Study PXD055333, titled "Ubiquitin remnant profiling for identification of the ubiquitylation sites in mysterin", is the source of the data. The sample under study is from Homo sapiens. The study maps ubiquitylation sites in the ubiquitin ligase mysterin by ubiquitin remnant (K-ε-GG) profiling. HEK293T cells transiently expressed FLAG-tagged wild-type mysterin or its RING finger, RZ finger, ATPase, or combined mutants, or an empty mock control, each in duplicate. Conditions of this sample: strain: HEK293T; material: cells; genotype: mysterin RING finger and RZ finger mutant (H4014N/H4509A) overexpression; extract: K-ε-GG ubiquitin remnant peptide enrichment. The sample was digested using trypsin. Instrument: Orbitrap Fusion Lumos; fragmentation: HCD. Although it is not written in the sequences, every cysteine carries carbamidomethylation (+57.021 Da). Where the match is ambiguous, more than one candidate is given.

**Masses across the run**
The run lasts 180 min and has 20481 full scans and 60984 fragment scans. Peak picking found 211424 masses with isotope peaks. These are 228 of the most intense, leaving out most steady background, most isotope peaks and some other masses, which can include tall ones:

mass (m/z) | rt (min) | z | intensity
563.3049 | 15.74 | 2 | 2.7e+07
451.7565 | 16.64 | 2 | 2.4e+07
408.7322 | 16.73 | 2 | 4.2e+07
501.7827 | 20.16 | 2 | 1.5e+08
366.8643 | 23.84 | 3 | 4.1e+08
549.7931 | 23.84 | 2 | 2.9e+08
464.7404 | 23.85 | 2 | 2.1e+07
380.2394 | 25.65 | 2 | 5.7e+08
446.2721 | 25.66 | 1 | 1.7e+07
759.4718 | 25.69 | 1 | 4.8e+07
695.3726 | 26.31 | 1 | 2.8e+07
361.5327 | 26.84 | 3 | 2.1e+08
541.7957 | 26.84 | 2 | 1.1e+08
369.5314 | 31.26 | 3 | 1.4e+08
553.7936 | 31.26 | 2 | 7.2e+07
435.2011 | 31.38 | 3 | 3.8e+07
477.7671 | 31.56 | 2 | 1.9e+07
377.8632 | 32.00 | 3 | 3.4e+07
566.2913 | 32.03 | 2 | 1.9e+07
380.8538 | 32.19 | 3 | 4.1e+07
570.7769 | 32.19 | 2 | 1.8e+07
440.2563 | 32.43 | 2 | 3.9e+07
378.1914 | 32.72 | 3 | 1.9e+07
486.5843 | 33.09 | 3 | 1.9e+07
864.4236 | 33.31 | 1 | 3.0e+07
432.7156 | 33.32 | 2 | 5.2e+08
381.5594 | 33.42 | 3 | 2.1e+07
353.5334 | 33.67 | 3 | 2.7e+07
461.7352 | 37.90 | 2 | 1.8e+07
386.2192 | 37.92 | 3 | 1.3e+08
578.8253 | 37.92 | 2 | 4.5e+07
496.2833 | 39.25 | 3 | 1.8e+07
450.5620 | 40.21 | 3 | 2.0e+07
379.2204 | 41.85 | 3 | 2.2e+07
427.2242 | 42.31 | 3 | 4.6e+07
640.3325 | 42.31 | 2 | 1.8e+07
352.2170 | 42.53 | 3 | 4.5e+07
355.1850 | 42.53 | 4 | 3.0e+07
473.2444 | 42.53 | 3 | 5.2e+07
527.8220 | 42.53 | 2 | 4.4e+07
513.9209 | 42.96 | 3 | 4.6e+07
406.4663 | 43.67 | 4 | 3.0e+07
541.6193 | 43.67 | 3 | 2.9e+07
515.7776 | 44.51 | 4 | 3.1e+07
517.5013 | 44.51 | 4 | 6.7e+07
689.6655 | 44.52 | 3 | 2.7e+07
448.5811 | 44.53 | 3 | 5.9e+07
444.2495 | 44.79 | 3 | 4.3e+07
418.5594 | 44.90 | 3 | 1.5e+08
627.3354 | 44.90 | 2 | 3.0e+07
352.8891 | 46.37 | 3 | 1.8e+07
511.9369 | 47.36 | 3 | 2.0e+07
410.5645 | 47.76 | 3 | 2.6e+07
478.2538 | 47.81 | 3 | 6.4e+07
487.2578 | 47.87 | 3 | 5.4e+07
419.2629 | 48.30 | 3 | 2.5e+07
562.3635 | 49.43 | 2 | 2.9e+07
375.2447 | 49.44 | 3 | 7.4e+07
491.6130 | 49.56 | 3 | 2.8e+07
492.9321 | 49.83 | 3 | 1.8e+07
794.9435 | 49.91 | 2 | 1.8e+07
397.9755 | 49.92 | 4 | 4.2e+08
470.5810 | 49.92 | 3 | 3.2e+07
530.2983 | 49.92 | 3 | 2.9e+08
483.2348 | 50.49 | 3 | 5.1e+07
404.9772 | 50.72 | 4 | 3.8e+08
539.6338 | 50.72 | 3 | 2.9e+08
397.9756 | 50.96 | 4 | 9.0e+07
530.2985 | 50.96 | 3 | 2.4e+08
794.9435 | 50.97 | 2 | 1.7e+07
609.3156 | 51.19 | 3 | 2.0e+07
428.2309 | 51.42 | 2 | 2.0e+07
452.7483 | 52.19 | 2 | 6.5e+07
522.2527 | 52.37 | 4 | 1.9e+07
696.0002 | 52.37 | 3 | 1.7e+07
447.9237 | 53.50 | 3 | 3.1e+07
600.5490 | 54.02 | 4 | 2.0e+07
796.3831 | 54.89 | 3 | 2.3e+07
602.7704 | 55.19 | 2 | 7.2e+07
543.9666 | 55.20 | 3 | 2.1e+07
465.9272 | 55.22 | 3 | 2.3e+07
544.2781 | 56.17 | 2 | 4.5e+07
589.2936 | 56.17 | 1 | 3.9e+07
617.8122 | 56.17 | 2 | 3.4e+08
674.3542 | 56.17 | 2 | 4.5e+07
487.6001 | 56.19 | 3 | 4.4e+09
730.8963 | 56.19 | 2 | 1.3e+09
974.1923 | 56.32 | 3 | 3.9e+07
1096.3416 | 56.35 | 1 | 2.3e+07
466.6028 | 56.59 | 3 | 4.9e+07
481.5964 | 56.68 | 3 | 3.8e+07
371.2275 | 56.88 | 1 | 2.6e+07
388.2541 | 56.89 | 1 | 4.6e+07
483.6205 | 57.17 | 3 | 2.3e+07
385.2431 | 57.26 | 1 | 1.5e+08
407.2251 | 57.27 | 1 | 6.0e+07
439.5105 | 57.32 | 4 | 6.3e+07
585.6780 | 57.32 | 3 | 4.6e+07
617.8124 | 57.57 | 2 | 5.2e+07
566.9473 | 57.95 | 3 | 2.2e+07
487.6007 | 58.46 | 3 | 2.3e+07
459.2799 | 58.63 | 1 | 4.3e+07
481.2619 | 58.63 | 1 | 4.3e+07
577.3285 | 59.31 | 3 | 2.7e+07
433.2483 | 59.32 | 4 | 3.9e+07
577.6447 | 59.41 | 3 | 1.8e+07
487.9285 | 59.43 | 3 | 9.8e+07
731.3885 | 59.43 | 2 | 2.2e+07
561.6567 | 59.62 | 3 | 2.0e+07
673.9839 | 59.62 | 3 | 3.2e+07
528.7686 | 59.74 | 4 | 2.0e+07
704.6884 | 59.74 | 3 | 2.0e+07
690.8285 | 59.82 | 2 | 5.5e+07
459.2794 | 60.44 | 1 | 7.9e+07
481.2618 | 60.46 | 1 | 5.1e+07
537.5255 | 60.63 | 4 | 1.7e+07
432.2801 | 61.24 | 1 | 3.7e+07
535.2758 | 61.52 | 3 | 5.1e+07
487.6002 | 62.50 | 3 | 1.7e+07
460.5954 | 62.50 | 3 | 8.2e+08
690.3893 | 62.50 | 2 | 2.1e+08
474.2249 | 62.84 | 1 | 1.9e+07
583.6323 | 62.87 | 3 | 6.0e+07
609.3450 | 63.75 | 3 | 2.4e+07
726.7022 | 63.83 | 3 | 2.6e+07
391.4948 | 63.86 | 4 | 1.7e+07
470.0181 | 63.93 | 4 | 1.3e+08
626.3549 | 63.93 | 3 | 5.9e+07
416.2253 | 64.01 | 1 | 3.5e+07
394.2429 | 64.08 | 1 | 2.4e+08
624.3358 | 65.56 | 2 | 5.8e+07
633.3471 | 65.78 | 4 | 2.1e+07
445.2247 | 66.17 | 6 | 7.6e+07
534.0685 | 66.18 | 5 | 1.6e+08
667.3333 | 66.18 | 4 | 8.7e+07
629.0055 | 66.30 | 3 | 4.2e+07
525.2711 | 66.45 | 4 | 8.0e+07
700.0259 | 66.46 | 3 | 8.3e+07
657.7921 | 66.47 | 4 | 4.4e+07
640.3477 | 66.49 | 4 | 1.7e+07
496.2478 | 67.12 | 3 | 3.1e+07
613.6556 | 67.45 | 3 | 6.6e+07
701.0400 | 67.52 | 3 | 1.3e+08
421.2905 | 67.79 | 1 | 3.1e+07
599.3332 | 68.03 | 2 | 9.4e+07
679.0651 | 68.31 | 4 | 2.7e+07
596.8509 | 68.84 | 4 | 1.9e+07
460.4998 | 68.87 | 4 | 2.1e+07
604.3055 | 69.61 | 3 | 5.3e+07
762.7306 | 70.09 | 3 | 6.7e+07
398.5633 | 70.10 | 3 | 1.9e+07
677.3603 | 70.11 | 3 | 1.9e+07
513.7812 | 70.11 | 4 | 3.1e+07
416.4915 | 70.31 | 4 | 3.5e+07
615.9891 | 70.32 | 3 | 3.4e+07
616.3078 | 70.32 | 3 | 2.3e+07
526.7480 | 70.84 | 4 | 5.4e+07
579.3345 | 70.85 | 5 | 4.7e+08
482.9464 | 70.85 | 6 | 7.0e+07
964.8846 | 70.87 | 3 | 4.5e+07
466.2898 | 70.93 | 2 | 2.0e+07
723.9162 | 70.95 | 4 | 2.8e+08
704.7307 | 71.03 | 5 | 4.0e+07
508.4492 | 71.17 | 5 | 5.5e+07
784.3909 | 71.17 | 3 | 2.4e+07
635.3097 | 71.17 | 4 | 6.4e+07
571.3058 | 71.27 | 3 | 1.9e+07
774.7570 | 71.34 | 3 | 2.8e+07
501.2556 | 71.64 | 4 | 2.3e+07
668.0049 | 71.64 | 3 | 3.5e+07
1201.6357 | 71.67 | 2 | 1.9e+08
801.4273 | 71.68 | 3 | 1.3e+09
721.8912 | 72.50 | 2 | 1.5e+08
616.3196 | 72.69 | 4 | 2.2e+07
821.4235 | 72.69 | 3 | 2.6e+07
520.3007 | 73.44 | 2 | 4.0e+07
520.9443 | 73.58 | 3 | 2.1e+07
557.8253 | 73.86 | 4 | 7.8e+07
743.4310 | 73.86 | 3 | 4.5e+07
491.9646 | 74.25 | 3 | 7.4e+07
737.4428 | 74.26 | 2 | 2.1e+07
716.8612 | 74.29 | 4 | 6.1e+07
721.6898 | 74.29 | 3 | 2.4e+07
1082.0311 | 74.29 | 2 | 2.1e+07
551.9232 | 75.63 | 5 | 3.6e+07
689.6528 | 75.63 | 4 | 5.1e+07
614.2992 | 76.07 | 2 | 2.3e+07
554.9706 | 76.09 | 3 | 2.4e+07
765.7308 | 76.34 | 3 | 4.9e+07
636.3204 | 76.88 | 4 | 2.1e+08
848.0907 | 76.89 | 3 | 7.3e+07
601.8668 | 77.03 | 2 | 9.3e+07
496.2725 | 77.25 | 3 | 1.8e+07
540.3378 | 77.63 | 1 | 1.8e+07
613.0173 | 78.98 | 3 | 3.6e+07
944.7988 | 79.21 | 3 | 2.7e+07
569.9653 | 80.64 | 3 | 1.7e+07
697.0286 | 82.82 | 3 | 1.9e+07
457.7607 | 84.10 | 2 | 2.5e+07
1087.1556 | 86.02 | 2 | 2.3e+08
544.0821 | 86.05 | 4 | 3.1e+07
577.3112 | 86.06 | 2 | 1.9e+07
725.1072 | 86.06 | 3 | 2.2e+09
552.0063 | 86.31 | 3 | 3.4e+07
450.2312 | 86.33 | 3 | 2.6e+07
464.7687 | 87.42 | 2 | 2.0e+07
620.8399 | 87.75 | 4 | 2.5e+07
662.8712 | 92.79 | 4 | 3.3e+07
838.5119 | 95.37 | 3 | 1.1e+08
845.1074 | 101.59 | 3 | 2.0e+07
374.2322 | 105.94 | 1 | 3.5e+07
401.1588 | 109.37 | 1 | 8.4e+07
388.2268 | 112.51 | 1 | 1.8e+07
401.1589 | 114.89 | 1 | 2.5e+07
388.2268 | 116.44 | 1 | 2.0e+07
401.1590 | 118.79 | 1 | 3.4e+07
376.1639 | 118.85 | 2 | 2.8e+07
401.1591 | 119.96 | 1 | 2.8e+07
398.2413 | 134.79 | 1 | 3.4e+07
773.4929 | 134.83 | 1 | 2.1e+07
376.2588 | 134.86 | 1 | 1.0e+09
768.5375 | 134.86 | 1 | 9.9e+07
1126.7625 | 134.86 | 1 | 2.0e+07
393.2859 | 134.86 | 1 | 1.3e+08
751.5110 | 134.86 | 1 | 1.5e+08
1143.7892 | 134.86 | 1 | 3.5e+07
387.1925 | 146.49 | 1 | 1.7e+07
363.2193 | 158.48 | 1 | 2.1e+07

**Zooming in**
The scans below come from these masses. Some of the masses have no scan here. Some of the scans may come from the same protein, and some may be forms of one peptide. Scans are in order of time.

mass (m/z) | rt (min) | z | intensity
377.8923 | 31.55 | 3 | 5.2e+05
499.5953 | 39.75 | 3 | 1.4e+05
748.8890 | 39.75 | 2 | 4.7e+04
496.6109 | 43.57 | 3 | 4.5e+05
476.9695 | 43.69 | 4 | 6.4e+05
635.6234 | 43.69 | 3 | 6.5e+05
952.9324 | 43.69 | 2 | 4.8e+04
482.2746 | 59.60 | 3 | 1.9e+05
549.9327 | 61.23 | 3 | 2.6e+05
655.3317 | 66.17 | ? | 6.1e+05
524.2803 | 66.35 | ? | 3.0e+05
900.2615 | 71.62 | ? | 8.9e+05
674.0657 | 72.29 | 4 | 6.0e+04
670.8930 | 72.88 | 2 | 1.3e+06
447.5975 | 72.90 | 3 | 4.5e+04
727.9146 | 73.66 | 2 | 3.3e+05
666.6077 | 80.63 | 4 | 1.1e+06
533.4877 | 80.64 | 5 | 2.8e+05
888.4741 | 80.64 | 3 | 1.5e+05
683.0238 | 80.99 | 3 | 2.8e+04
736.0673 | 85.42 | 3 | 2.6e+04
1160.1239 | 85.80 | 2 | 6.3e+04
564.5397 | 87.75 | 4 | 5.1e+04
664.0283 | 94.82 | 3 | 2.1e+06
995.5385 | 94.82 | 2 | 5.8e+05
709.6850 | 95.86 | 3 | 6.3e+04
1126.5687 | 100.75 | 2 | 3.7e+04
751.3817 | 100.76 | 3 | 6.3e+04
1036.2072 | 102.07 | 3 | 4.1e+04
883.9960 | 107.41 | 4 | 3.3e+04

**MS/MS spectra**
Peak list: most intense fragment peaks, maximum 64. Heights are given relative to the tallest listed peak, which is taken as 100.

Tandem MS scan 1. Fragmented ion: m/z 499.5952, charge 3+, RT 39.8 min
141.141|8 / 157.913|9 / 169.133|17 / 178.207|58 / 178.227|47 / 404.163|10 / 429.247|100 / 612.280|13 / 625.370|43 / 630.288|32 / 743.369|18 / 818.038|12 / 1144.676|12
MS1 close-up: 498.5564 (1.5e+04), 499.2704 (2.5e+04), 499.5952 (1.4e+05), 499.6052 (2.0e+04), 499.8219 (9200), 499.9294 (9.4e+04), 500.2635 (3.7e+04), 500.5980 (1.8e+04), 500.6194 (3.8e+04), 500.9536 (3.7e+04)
Fragment assignments: 429.247 [y4], 612.280 [b5-H2O], 625.370 [y6], 630.288 [b5], 743.369 [b6]
Shortlist:
1. K[GG]GQDSIEPVPGQK (prob. 90%)
From: Translation initiation factor eIF2B subunit gamma (EIF2B3, Q9NR50)

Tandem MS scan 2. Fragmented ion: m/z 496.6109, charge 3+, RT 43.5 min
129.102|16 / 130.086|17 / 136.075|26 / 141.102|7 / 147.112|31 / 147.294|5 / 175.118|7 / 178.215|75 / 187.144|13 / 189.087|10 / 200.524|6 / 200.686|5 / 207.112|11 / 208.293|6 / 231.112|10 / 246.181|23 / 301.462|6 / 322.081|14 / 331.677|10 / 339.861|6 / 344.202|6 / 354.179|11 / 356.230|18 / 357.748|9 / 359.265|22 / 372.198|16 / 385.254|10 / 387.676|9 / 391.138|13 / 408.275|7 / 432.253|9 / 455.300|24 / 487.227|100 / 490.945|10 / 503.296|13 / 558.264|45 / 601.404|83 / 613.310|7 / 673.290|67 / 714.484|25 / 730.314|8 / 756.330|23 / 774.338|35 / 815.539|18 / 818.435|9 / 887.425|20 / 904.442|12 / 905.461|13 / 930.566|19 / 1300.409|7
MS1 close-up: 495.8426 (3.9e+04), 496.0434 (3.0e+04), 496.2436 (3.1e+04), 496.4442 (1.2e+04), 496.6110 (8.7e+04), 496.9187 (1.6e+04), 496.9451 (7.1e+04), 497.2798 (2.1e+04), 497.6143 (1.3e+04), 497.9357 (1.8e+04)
Fragment assignments: none made
Shortlist: no reliable match

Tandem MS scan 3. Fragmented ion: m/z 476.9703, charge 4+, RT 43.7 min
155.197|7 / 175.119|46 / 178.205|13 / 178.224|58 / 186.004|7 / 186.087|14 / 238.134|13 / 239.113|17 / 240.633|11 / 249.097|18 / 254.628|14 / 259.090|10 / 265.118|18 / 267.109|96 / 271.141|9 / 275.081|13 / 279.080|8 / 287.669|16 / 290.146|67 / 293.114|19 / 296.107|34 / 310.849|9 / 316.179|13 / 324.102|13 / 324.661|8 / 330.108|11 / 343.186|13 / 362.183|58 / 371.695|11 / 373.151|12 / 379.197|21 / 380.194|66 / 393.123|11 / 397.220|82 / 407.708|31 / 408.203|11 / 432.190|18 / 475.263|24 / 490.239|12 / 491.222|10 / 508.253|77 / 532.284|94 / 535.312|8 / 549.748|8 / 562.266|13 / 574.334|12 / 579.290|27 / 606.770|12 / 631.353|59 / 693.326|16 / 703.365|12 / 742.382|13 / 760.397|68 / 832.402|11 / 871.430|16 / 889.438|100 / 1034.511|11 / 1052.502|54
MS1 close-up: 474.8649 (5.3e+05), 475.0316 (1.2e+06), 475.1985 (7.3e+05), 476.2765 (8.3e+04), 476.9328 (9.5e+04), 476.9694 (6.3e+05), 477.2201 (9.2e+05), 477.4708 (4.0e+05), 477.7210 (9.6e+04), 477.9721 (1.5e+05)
Fragment assignments: 175.119 [y1], 186.087 [int(AN)], 239.113 [a2], 249.097 [b2-H2O], 254.628 [b4 2+], 259.090 [int(EE)], 265.118 [int(YE-CO)], 267.109 [b2], 275.081 [int(NC)], 290.146 [y2], 293.114 [int(YE)], 296.107 [int(CY-CO)], 316.179 [y4 2+], 324.102 [int(CY)], 362.183 [b3-H2O], 371.695 [y5-H2O 2+], 380.194 [b3], 490.239 [b4-H2O], 491.222 [b4-NH3], 508.253 [b4], 532.284 [y3], 562.266 [b5-NH3], 579.290 [b5], 606.770 [y8 2+], 631.353 [y4], 693.326 [b6], 742.382 [y5-H2O], 760.397 [y5], 871.430 [y6-H2O], 889.438 [y6], 1052.502 [y7]
Shortlist:
1. HELQANCYEEVK[GG]DR (prob. 99%)
From: Cofilin-1 (CFL1, P23528)

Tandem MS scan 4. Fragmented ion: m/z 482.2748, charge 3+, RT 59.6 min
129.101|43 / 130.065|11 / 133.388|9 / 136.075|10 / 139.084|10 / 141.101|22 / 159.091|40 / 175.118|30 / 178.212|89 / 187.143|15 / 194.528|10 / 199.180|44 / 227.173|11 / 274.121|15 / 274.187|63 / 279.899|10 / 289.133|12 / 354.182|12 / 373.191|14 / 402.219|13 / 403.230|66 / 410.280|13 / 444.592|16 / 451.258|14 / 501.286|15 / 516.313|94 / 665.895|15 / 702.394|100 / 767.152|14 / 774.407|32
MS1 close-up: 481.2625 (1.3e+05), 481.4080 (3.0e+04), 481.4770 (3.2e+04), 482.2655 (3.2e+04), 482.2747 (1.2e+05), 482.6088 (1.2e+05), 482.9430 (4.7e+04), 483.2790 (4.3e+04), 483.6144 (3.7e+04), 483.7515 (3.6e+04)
Fragment assignments: 159.091 [imm. W], 175.118 [y1], 274.121 [int(CL)], 274.187 [y2], 289.133 [b2], 373.191 [int(CLV)], 402.219 [b3], 403.230 [y3], 501.286 [b4], 516.313 [y4], 702.394 [y5]
Shortlist:
1. KCLVK[GG]WLEVR (prob. 99%)
From: RING finger protein 122 (RNF122, Q9H9V4)

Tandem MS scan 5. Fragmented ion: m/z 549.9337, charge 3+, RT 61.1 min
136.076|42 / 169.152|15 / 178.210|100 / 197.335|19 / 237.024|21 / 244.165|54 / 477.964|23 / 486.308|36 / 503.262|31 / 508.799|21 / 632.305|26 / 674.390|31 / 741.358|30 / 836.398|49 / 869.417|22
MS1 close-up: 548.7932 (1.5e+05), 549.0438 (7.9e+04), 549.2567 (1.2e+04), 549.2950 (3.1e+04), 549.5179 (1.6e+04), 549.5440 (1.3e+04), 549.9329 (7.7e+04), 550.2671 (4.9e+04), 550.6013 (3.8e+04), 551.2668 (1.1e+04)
Fragment assignments: 136.076 [imm. Y], 244.165 [y2], 503.262 [y4], 632.305 [y5], 741.358 [b5], 836.398 [y7], 869.417 [b7]
Shortlist:
1. K[GG]TFSYAGFEMQPK (prob. 99%)
From: T-complex protein 1 subunit eta (CCT7, Q99832)

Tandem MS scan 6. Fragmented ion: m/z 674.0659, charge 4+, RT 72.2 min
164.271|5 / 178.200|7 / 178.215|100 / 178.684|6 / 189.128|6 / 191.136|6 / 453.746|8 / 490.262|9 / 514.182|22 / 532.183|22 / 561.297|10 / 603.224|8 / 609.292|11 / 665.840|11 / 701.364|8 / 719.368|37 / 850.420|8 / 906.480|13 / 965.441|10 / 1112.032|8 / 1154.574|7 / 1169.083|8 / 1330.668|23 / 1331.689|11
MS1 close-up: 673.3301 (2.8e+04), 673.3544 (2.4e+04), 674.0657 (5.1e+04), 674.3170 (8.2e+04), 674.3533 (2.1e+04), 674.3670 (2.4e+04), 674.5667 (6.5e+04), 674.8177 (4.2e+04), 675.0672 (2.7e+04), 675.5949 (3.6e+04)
Fragment assignments: 490.262 [y4], 561.297 [y5], 609.292 [b9 2+], 665.840 [b10 2+], 701.364 [y7-H2O], 719.368 [y7], 850.420 [y8], 965.441 [y9], 1330.668 [b10]
Shortlist:
1. MK[GG]MKPDIVCIPDDADMGTADSLR (prob. 45%)
2. MKMK[GG]PDIVCIPDDADMGTADSLR (prob. 45%)
Too few site-determining ions to place the modification firmly.
From: Translation initiation factor eIF2B subunit gamma (EIF2B3, Q9NR50)

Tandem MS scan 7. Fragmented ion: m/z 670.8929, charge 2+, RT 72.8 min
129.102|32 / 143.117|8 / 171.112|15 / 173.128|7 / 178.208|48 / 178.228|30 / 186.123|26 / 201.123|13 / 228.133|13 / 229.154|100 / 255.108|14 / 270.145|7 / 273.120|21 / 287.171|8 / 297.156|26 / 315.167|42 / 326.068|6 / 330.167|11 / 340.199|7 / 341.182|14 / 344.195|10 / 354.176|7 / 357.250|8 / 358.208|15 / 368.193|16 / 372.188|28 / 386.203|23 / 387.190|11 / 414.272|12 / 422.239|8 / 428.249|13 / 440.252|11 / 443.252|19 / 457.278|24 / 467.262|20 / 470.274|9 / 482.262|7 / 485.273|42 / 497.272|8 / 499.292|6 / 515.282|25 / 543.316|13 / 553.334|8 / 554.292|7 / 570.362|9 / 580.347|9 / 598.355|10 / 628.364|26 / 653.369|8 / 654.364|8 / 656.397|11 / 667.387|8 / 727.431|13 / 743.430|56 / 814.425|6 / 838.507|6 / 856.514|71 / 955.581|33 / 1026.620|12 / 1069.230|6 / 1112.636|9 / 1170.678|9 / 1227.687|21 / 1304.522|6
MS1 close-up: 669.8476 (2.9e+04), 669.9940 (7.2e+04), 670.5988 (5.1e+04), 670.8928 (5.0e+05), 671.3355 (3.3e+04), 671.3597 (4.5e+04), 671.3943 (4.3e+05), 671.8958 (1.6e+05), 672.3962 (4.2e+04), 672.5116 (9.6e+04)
Fragment assignments: 143.117 [a2], 171.112 [b2], 173.128 [int(IS-CO)], 186.123 [int(GK)], 201.123 [int(IS)], 228.133 [b3], 229.154 [y2], 273.120 [int(GGSA)], 287.171 [a4], 297.156 [b4-H2O], 315.167 [b4], 330.167 [int(SLE)], 357.250 [y3], 358.208 [a5], 368.193 [b5-H2O], 386.203 [b5], 387.190 [int(SLEG)], 414.272 [y4], 428.249 [int(LEGK)], 443.252 [int(ISLE)], 457.278 [a6], 467.262 [b6-H2O], 485.273 [b6], 543.316 [y5], 570.362 [a7], 580.347 [b7-H2O], 598.355 [b7], 656.397 [y6], 743.430 [y7], 838.507 [y8-H2O], 856.514 [y8], 955.581 [y9], 1026.620 [y10], 1112.636 [b12], 1170.678 [y12], 1227.687 [y13]
Shortlist:
1. LGGSAVISLEGKPL (prob. 99%)
From: Cofilin-1 (CFL1, P23528)

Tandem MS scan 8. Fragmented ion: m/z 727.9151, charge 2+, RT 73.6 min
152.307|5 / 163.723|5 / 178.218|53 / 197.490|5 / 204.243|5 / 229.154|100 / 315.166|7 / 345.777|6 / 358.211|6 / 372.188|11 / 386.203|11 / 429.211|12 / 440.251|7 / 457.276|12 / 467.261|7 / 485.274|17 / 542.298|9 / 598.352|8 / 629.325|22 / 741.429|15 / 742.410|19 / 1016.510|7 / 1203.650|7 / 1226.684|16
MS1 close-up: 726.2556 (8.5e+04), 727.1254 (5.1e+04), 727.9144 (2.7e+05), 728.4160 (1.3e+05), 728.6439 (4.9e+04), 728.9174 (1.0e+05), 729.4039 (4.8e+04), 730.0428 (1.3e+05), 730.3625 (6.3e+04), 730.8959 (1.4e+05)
Relative to scan 7, this peptide measures about 114.04 Da heavier. The peaks in common include scan 7's b4, b5, b6, b7 and y2. Shifted by that mass: scan 7's b12 to 1226.684.
Fragment assignments: 229.154 [y2], 315.166 [b4], 358.211 [a5], 386.203 [b5], 429.211 [int(EGK[GG])], 457.276 [a6], 467.261 [b6-H2O], 485.274 [b6], 598.352 [b7], 1226.684 [b12]
Shortlist:
1. LGGSAVISLEGK[GG]PL (prob. 90%)
From: Cofilin-1 (CFL1, P23528)

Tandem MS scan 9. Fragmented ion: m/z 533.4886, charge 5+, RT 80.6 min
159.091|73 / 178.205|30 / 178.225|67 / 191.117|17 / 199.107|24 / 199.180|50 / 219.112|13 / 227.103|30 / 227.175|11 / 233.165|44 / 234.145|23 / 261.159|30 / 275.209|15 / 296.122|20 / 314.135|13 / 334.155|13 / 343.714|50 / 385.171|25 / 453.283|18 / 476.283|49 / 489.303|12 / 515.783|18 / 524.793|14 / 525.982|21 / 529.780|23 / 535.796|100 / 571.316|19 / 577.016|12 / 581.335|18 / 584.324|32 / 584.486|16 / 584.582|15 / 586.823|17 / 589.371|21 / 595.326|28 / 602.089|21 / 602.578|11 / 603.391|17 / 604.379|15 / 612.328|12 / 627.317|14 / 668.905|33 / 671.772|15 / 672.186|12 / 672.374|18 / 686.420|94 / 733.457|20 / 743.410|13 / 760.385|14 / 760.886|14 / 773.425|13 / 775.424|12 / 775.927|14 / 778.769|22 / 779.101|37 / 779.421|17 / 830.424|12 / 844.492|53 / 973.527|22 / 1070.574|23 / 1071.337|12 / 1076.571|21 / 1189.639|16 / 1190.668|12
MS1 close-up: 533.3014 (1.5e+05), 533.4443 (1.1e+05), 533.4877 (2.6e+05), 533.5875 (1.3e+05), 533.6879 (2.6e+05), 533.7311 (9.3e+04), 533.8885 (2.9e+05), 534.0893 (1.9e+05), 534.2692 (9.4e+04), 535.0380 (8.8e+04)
Fragment assignments: 159.091 [imm. W], 199.107 [int(PE-CO)], 227.103 [int(PE)], 233.165 [int(FI-CO)], 234.145 [y2], 261.159 [int(FI)], 296.122 [int(PES-H2O)], 314.135 [int(PES)], 334.155 [int(FW)], 343.714 [y5 2+], 385.171 [int(APES)], 453.283 [int(PLK[GG])], 476.283 [y3], 529.780 [b9-H2O 2+], 535.796 [y9 2+], 571.316 [y10 2+], 586.823 [b10-NH3 2+], 589.371 [y4], 595.326 [b10 2+], 686.420 [y5], 830.424 [b7], 844.492 [y7], 973.527 [y8], 1070.574 [y9], 1076.571 [b9], 1189.639 [b10]
Shortlist:
1. ESKKEDLVFIFWAPESAPLK[GG]SK (prob. 95%)
From: Cofilin-1 (CFL1, P23528) (or a close relative)

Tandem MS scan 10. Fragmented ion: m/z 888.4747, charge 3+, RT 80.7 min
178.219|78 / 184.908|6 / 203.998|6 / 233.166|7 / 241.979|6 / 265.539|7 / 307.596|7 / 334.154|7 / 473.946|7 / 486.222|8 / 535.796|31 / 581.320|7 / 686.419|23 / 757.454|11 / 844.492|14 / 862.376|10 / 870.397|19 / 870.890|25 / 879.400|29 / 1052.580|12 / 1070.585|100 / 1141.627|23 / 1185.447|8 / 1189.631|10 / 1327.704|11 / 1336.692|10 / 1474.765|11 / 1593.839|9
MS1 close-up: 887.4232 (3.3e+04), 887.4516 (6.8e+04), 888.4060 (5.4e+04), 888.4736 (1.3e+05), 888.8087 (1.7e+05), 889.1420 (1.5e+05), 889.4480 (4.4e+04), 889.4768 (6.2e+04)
The same neutral mass as scan 9, in a different charge state and at about the same time. Recurring here: that scan's b10, y5, y7, y9 and y9 2+.
Fragment assignments: 334.154 [int(FW)], 535.796 [y9 2+], 686.419 [y5], 757.454 [y6], 844.492 [y7], 1052.580 [y9-H2O], 1070.585 [y9], 1141.627 [y10], 1189.631 [b10], 1327.704 [y11], 1336.692 [b11], 1474.765 [y12], 1593.839 [b13]
Shortlist:
1. ESKKEDLVFIFWAPESAPLK[GG]SK (prob. 90%)
From: Cofilin-1 (CFL1, P23528) (or a close relative)

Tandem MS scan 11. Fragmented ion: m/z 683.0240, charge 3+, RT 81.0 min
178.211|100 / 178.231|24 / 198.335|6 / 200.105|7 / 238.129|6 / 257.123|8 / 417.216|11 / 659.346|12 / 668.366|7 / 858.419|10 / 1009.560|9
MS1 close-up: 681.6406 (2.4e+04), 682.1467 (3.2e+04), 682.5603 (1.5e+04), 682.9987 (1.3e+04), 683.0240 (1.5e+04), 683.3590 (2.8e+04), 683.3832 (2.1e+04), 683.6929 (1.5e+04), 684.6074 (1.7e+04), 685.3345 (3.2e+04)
Fragment assignments: 200.105 [b2], 257.123 [b3], 417.216 [y5], 659.346 [y7]
Shortlist:
1. AQGLETLFSK[GG]AQELGGAGR (prob. 60%)
From: Uncharacterized protein ZSWIM9 (ZSWIM9, Q86XI8), if the peptide is right

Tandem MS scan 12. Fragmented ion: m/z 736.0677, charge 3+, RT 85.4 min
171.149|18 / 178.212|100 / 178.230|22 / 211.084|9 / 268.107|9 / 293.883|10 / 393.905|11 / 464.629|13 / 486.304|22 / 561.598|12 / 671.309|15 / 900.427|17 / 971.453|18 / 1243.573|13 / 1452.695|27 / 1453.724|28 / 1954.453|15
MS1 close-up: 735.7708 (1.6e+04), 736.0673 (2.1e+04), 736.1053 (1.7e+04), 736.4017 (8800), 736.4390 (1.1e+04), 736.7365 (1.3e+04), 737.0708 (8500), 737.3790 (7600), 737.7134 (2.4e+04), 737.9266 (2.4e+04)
Fragment assignments: 171.149 [a2], 671.309 [y5], 900.427 [y7], 971.453 [y8], 1452.695 [y13]
Shortlist:
1. VVLSK[GG]LPIGDVATQYFADR (prob. 60%)
From: T-complex protein 1 subunit eta (CCT7, Q99832), if the peptide is right

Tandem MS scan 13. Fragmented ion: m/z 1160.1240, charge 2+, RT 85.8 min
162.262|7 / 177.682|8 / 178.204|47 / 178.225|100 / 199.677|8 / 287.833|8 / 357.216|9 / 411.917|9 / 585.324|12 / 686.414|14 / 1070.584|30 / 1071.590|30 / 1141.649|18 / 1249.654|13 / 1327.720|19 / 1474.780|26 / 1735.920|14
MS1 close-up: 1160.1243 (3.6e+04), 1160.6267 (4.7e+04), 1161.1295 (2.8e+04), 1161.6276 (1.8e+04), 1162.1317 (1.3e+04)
Compared with scan 10, this peptide measures about 344.17 Da lighter. Shared peaks include scan 10's y5, y9, y11 and y12. Moved by the same mass: that scan's b13 to 1249.654 (b10 here).
Fragment assignments: 585.324 [b5], 686.414 [y5], 1070.584 [y9], 1071.590 [y9 iso1], 1249.654 [b10], 1327.720 [y11], 1474.780 [y12]
Shortlist:
1. KEDLVFIFWAPESAPLK[GG]SK (prob. 75%)
2. KEDLVFIFWAPESAPLKSK[GG] (prob. 15%)
Too few site-determining ions to place the modification firmly.
From: Cofilin-1 (CFL1, P23528) (or a close relative)

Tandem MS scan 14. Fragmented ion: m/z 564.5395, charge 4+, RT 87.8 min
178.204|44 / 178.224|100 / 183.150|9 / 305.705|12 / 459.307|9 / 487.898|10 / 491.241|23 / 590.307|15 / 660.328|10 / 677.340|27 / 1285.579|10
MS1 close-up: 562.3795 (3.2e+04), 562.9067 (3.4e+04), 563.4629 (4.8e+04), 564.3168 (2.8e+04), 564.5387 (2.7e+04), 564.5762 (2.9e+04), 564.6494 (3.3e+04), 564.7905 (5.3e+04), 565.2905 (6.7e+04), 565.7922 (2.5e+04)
Fragment assignments: 491.241 [y4], 590.307 [y5], 677.340 [y6]
Shortlist:
1. KCVDTYKYLFIFSVANMR (prob. 60%)
From: mRNA turnover protein 4 homolog (MRTO4, Q9UKD2), if the peptide is right

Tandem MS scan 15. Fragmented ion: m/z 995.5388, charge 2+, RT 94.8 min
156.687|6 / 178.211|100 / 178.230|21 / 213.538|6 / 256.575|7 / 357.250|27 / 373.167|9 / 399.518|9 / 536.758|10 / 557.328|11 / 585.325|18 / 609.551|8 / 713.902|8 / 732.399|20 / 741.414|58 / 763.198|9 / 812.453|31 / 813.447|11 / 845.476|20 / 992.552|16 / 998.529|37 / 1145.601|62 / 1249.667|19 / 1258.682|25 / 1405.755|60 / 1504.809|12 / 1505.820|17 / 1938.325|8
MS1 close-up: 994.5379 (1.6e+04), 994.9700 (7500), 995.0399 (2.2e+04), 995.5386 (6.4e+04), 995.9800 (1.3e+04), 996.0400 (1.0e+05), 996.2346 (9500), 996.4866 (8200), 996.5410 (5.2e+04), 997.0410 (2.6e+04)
Fragment assignments: 357.250 [y3], 373.167 [b3], 557.328 [a5], 585.325 [b5], 732.399 [b6], 741.414 [y7], 812.453 [y8], 845.476 [b7], 992.552 [b8], 998.529 [y9], 1145.601 [y10], 1249.667 [b10], 1258.682 [y11], 1405.755 [y12], 1504.809 [y13], 1505.820 [y13 iso1]
Shortlist:
1. KEDLVFIFWAPESAPLK (prob. 99%)
From: Cofilin-1 (CFL1, P23528) (or a close relative)

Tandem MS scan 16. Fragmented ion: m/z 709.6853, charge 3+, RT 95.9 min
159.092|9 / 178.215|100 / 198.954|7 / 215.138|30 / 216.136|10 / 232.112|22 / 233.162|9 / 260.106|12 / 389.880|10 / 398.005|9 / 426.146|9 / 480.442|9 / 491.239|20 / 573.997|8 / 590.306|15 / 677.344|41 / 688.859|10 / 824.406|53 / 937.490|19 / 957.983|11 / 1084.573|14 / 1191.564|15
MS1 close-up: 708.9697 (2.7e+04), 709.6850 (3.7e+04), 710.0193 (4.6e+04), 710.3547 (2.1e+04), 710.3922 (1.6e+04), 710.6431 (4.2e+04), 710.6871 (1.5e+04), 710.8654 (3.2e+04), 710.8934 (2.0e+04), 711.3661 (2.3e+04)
Fragment assignments: 232.112 [a2], 260.106 [b2], 491.239 [y4], 590.306 [y5], 677.344 [y6], 824.406 [y7], 937.490 [y8]
Shortlist:
1. CVDTYKYLFIFSVANMR (prob. 90%)
From: mRNA turnover protein 4 homolog (MRTO4, Q9UKD2)

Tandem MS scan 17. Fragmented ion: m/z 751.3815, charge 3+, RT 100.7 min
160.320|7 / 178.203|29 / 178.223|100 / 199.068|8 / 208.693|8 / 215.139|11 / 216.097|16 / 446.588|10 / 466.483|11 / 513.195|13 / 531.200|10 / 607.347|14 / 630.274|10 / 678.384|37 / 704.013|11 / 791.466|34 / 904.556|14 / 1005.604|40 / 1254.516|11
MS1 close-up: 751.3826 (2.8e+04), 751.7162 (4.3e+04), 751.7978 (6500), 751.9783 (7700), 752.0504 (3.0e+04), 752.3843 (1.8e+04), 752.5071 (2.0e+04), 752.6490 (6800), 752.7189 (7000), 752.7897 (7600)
Fragment assignments: 199.068 [b2-NH3], 215.139 [int(TL)], 216.097 [b2], 513.195 [b5-H2O], 531.200 [b5], 607.347 [y5], 630.274 [b6], 678.384 [y6], 791.466 [y7], 904.556 [y8], 1005.604 [y9]
Shortlist:
1. SQDAEVGDGTTSVTLLAAEFLK (prob. 90%)
From: T-complex protein 1 subunit eta (CCT7, Q99832)

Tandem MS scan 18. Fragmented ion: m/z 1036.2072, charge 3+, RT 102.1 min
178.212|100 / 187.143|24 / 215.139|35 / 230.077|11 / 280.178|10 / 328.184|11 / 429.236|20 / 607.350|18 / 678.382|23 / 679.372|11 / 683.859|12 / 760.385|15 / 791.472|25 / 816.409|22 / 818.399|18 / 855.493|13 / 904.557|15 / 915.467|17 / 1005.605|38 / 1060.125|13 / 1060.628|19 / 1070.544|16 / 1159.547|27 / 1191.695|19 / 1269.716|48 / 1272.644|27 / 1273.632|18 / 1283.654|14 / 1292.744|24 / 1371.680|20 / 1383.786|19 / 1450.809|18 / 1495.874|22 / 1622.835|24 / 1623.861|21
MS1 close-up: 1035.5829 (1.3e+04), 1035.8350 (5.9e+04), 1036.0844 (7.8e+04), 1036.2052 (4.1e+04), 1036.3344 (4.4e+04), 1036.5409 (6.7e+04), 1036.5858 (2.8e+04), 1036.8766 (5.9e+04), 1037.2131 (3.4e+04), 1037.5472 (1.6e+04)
Compared with scan 17, this peptide measures about 854.48 Da heavier. Recurring here: that scan's y5, y6, y7, y8 and y9.
Fragment assignments: 187.143 [a2], 215.139 [b2], 230.077 [int(GDG)], 328.184 [int(LVD)], 429.236 [b4], 607.350 [y5], 678.382 [y6], 791.472 [y7], 855.493 [b7], 904.557 [y8], 1005.605 [y9], 1191.695 [y11], 1292.744 [y12], 1450.809 [y14], 1622.835 [y16]
Shortlist:
1. TLVDIAK[GG]SQDAEVGDGTTSVTLLAAEFLK (prob. 90%)
From: T-complex protein 1 subunit eta (CCT7, Q99832)

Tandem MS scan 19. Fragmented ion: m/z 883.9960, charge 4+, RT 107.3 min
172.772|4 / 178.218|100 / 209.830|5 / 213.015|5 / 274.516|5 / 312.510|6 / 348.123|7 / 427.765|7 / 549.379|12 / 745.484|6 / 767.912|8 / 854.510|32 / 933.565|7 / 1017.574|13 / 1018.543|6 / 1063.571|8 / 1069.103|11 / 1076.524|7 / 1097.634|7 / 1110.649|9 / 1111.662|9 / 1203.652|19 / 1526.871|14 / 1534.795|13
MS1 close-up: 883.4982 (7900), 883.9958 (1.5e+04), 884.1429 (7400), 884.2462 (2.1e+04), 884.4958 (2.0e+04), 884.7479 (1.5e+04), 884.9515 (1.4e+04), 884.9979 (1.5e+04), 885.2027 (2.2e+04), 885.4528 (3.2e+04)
Fragment assignments: 348.123 [b3], 549.379 [int(PKPLL)], 854.510 [y7], 1017.574 [y8], 1203.652 [y9], 1526.871 [y12]
Shortlist:
1. MTDLTSSIPKPLLPVGNK[GG]PLIWYPLNLLER (prob. 45%)
2. MTDLTSSIPK[GG]PLLPVGNKPLIWYPLNLLER (prob. 15%)
Too few site-determining ions to place the modification firmly.
From: Translation initiation factor eIF2B subunit gamma (EIF2B3, Q9NR50), if the peptide is right

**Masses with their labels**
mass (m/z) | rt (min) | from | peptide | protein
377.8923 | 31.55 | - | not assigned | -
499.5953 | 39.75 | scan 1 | K[GG]GQDSIEPVPGQK | EIF2B3
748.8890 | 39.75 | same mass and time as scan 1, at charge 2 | K[GG]GQDSIEPVPGQK | EIF2B3
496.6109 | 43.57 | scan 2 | not assigned | -
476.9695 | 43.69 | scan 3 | HELQANCYEEVK[GG]DR | CFL1
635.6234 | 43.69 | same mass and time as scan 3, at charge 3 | HELQANCYEEVK[GG]DR | CFL1
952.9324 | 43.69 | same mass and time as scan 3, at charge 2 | HELQANCYEEVK[GG]DR | CFL1
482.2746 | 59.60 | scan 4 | KCLVK[GG]WLEVR | RNF122
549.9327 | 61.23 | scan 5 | K[GG]TFSYAGFEMQPK | CCT7
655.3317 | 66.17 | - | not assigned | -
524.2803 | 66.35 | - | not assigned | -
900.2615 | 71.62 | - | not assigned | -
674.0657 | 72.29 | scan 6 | MK[GG]MKPDIVCIPDDADMGTADSLR (site uncertain) | EIF2B3
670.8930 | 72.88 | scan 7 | LGGSAVISLEGKPL | CFL1
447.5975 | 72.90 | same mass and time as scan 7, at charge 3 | LGGSAVISLEGKPL | CFL1
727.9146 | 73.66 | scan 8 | LGGSAVISLEGK[GG]PL | CFL1
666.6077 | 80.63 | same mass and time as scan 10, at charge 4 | ESKKEDLVFIFWAPESAPLK[GG]SK | CFL1 (or a close relative)
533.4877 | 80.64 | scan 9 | ESKKEDLVFIFWAPESAPLK[GG]SK | CFL1 (or a close relative)
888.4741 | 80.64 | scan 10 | ESKKEDLVFIFWAPESAPLK[GG]SK | CFL1 (or a close relative)
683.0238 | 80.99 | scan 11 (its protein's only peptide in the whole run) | AQGLETLFSK[GG]AQELGGAGR (uncertain) | ZSWIM9, if the peptide is right (rests on one peptide)
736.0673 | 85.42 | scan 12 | VVLSK[GG]LPIGDVATQYFADR (uncertain) | CCT7, if the peptide is right
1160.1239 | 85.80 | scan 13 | KEDLVFIFWAPESAPLK[GG]SK (site uncertain) | CFL1 (or a close relative)
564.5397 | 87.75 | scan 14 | KCVDTYKYLFIFSVANMR (uncertain) | MRTO4, if the peptide is right
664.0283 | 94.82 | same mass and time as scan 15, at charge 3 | KEDLVFIFWAPESAPLK | CFL1 (or a close relative)
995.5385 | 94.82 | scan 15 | KEDLVFIFWAPESAPLK | CFL1 (or a close relative)
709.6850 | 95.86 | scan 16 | CVDTYKYLFIFSVANMR | MRTO4
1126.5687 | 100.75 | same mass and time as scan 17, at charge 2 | SQDAEVGDGTTSVTLLAAEFLK | CCT7
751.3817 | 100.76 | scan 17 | SQDAEVGDGTTSVTLLAAEFLK | CCT7
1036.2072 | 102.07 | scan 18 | TLVDIAK[GG]SQDAEVGDGTTSVTLLAAEFLK | CCT7
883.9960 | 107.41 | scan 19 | MTDLTSSIPKPLLPVGNK[GG]PLIWYPLNLLER (only a guess) | EIF2B3, if the peptide is right

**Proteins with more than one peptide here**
- Scans 1 and 6: 2 peptides of Translation initiation factor eIF2B subunit gamma (EIF2B3, Q9NR50). These scans cover residues 69-91 and 134-146 of its 452 residues. Scan 19 may belong here too.
- Scans 3, 7, 8, 9, 10, 13 and 15: 5 peptides of Cofilin-1 (CFL1, P23528). These scans cover residues 93-114, 133-146 and 153-166 of its 166 residues. 3 of the peptides could also come from a close relative.
- Scans 5, 17 and 18: 3 peptides of T-complex protein 1 subunit eta (CCT7, Q99832). These scans cover residues 78-106 and 218-230 of its 543 residues. Scan 12 may belong here too.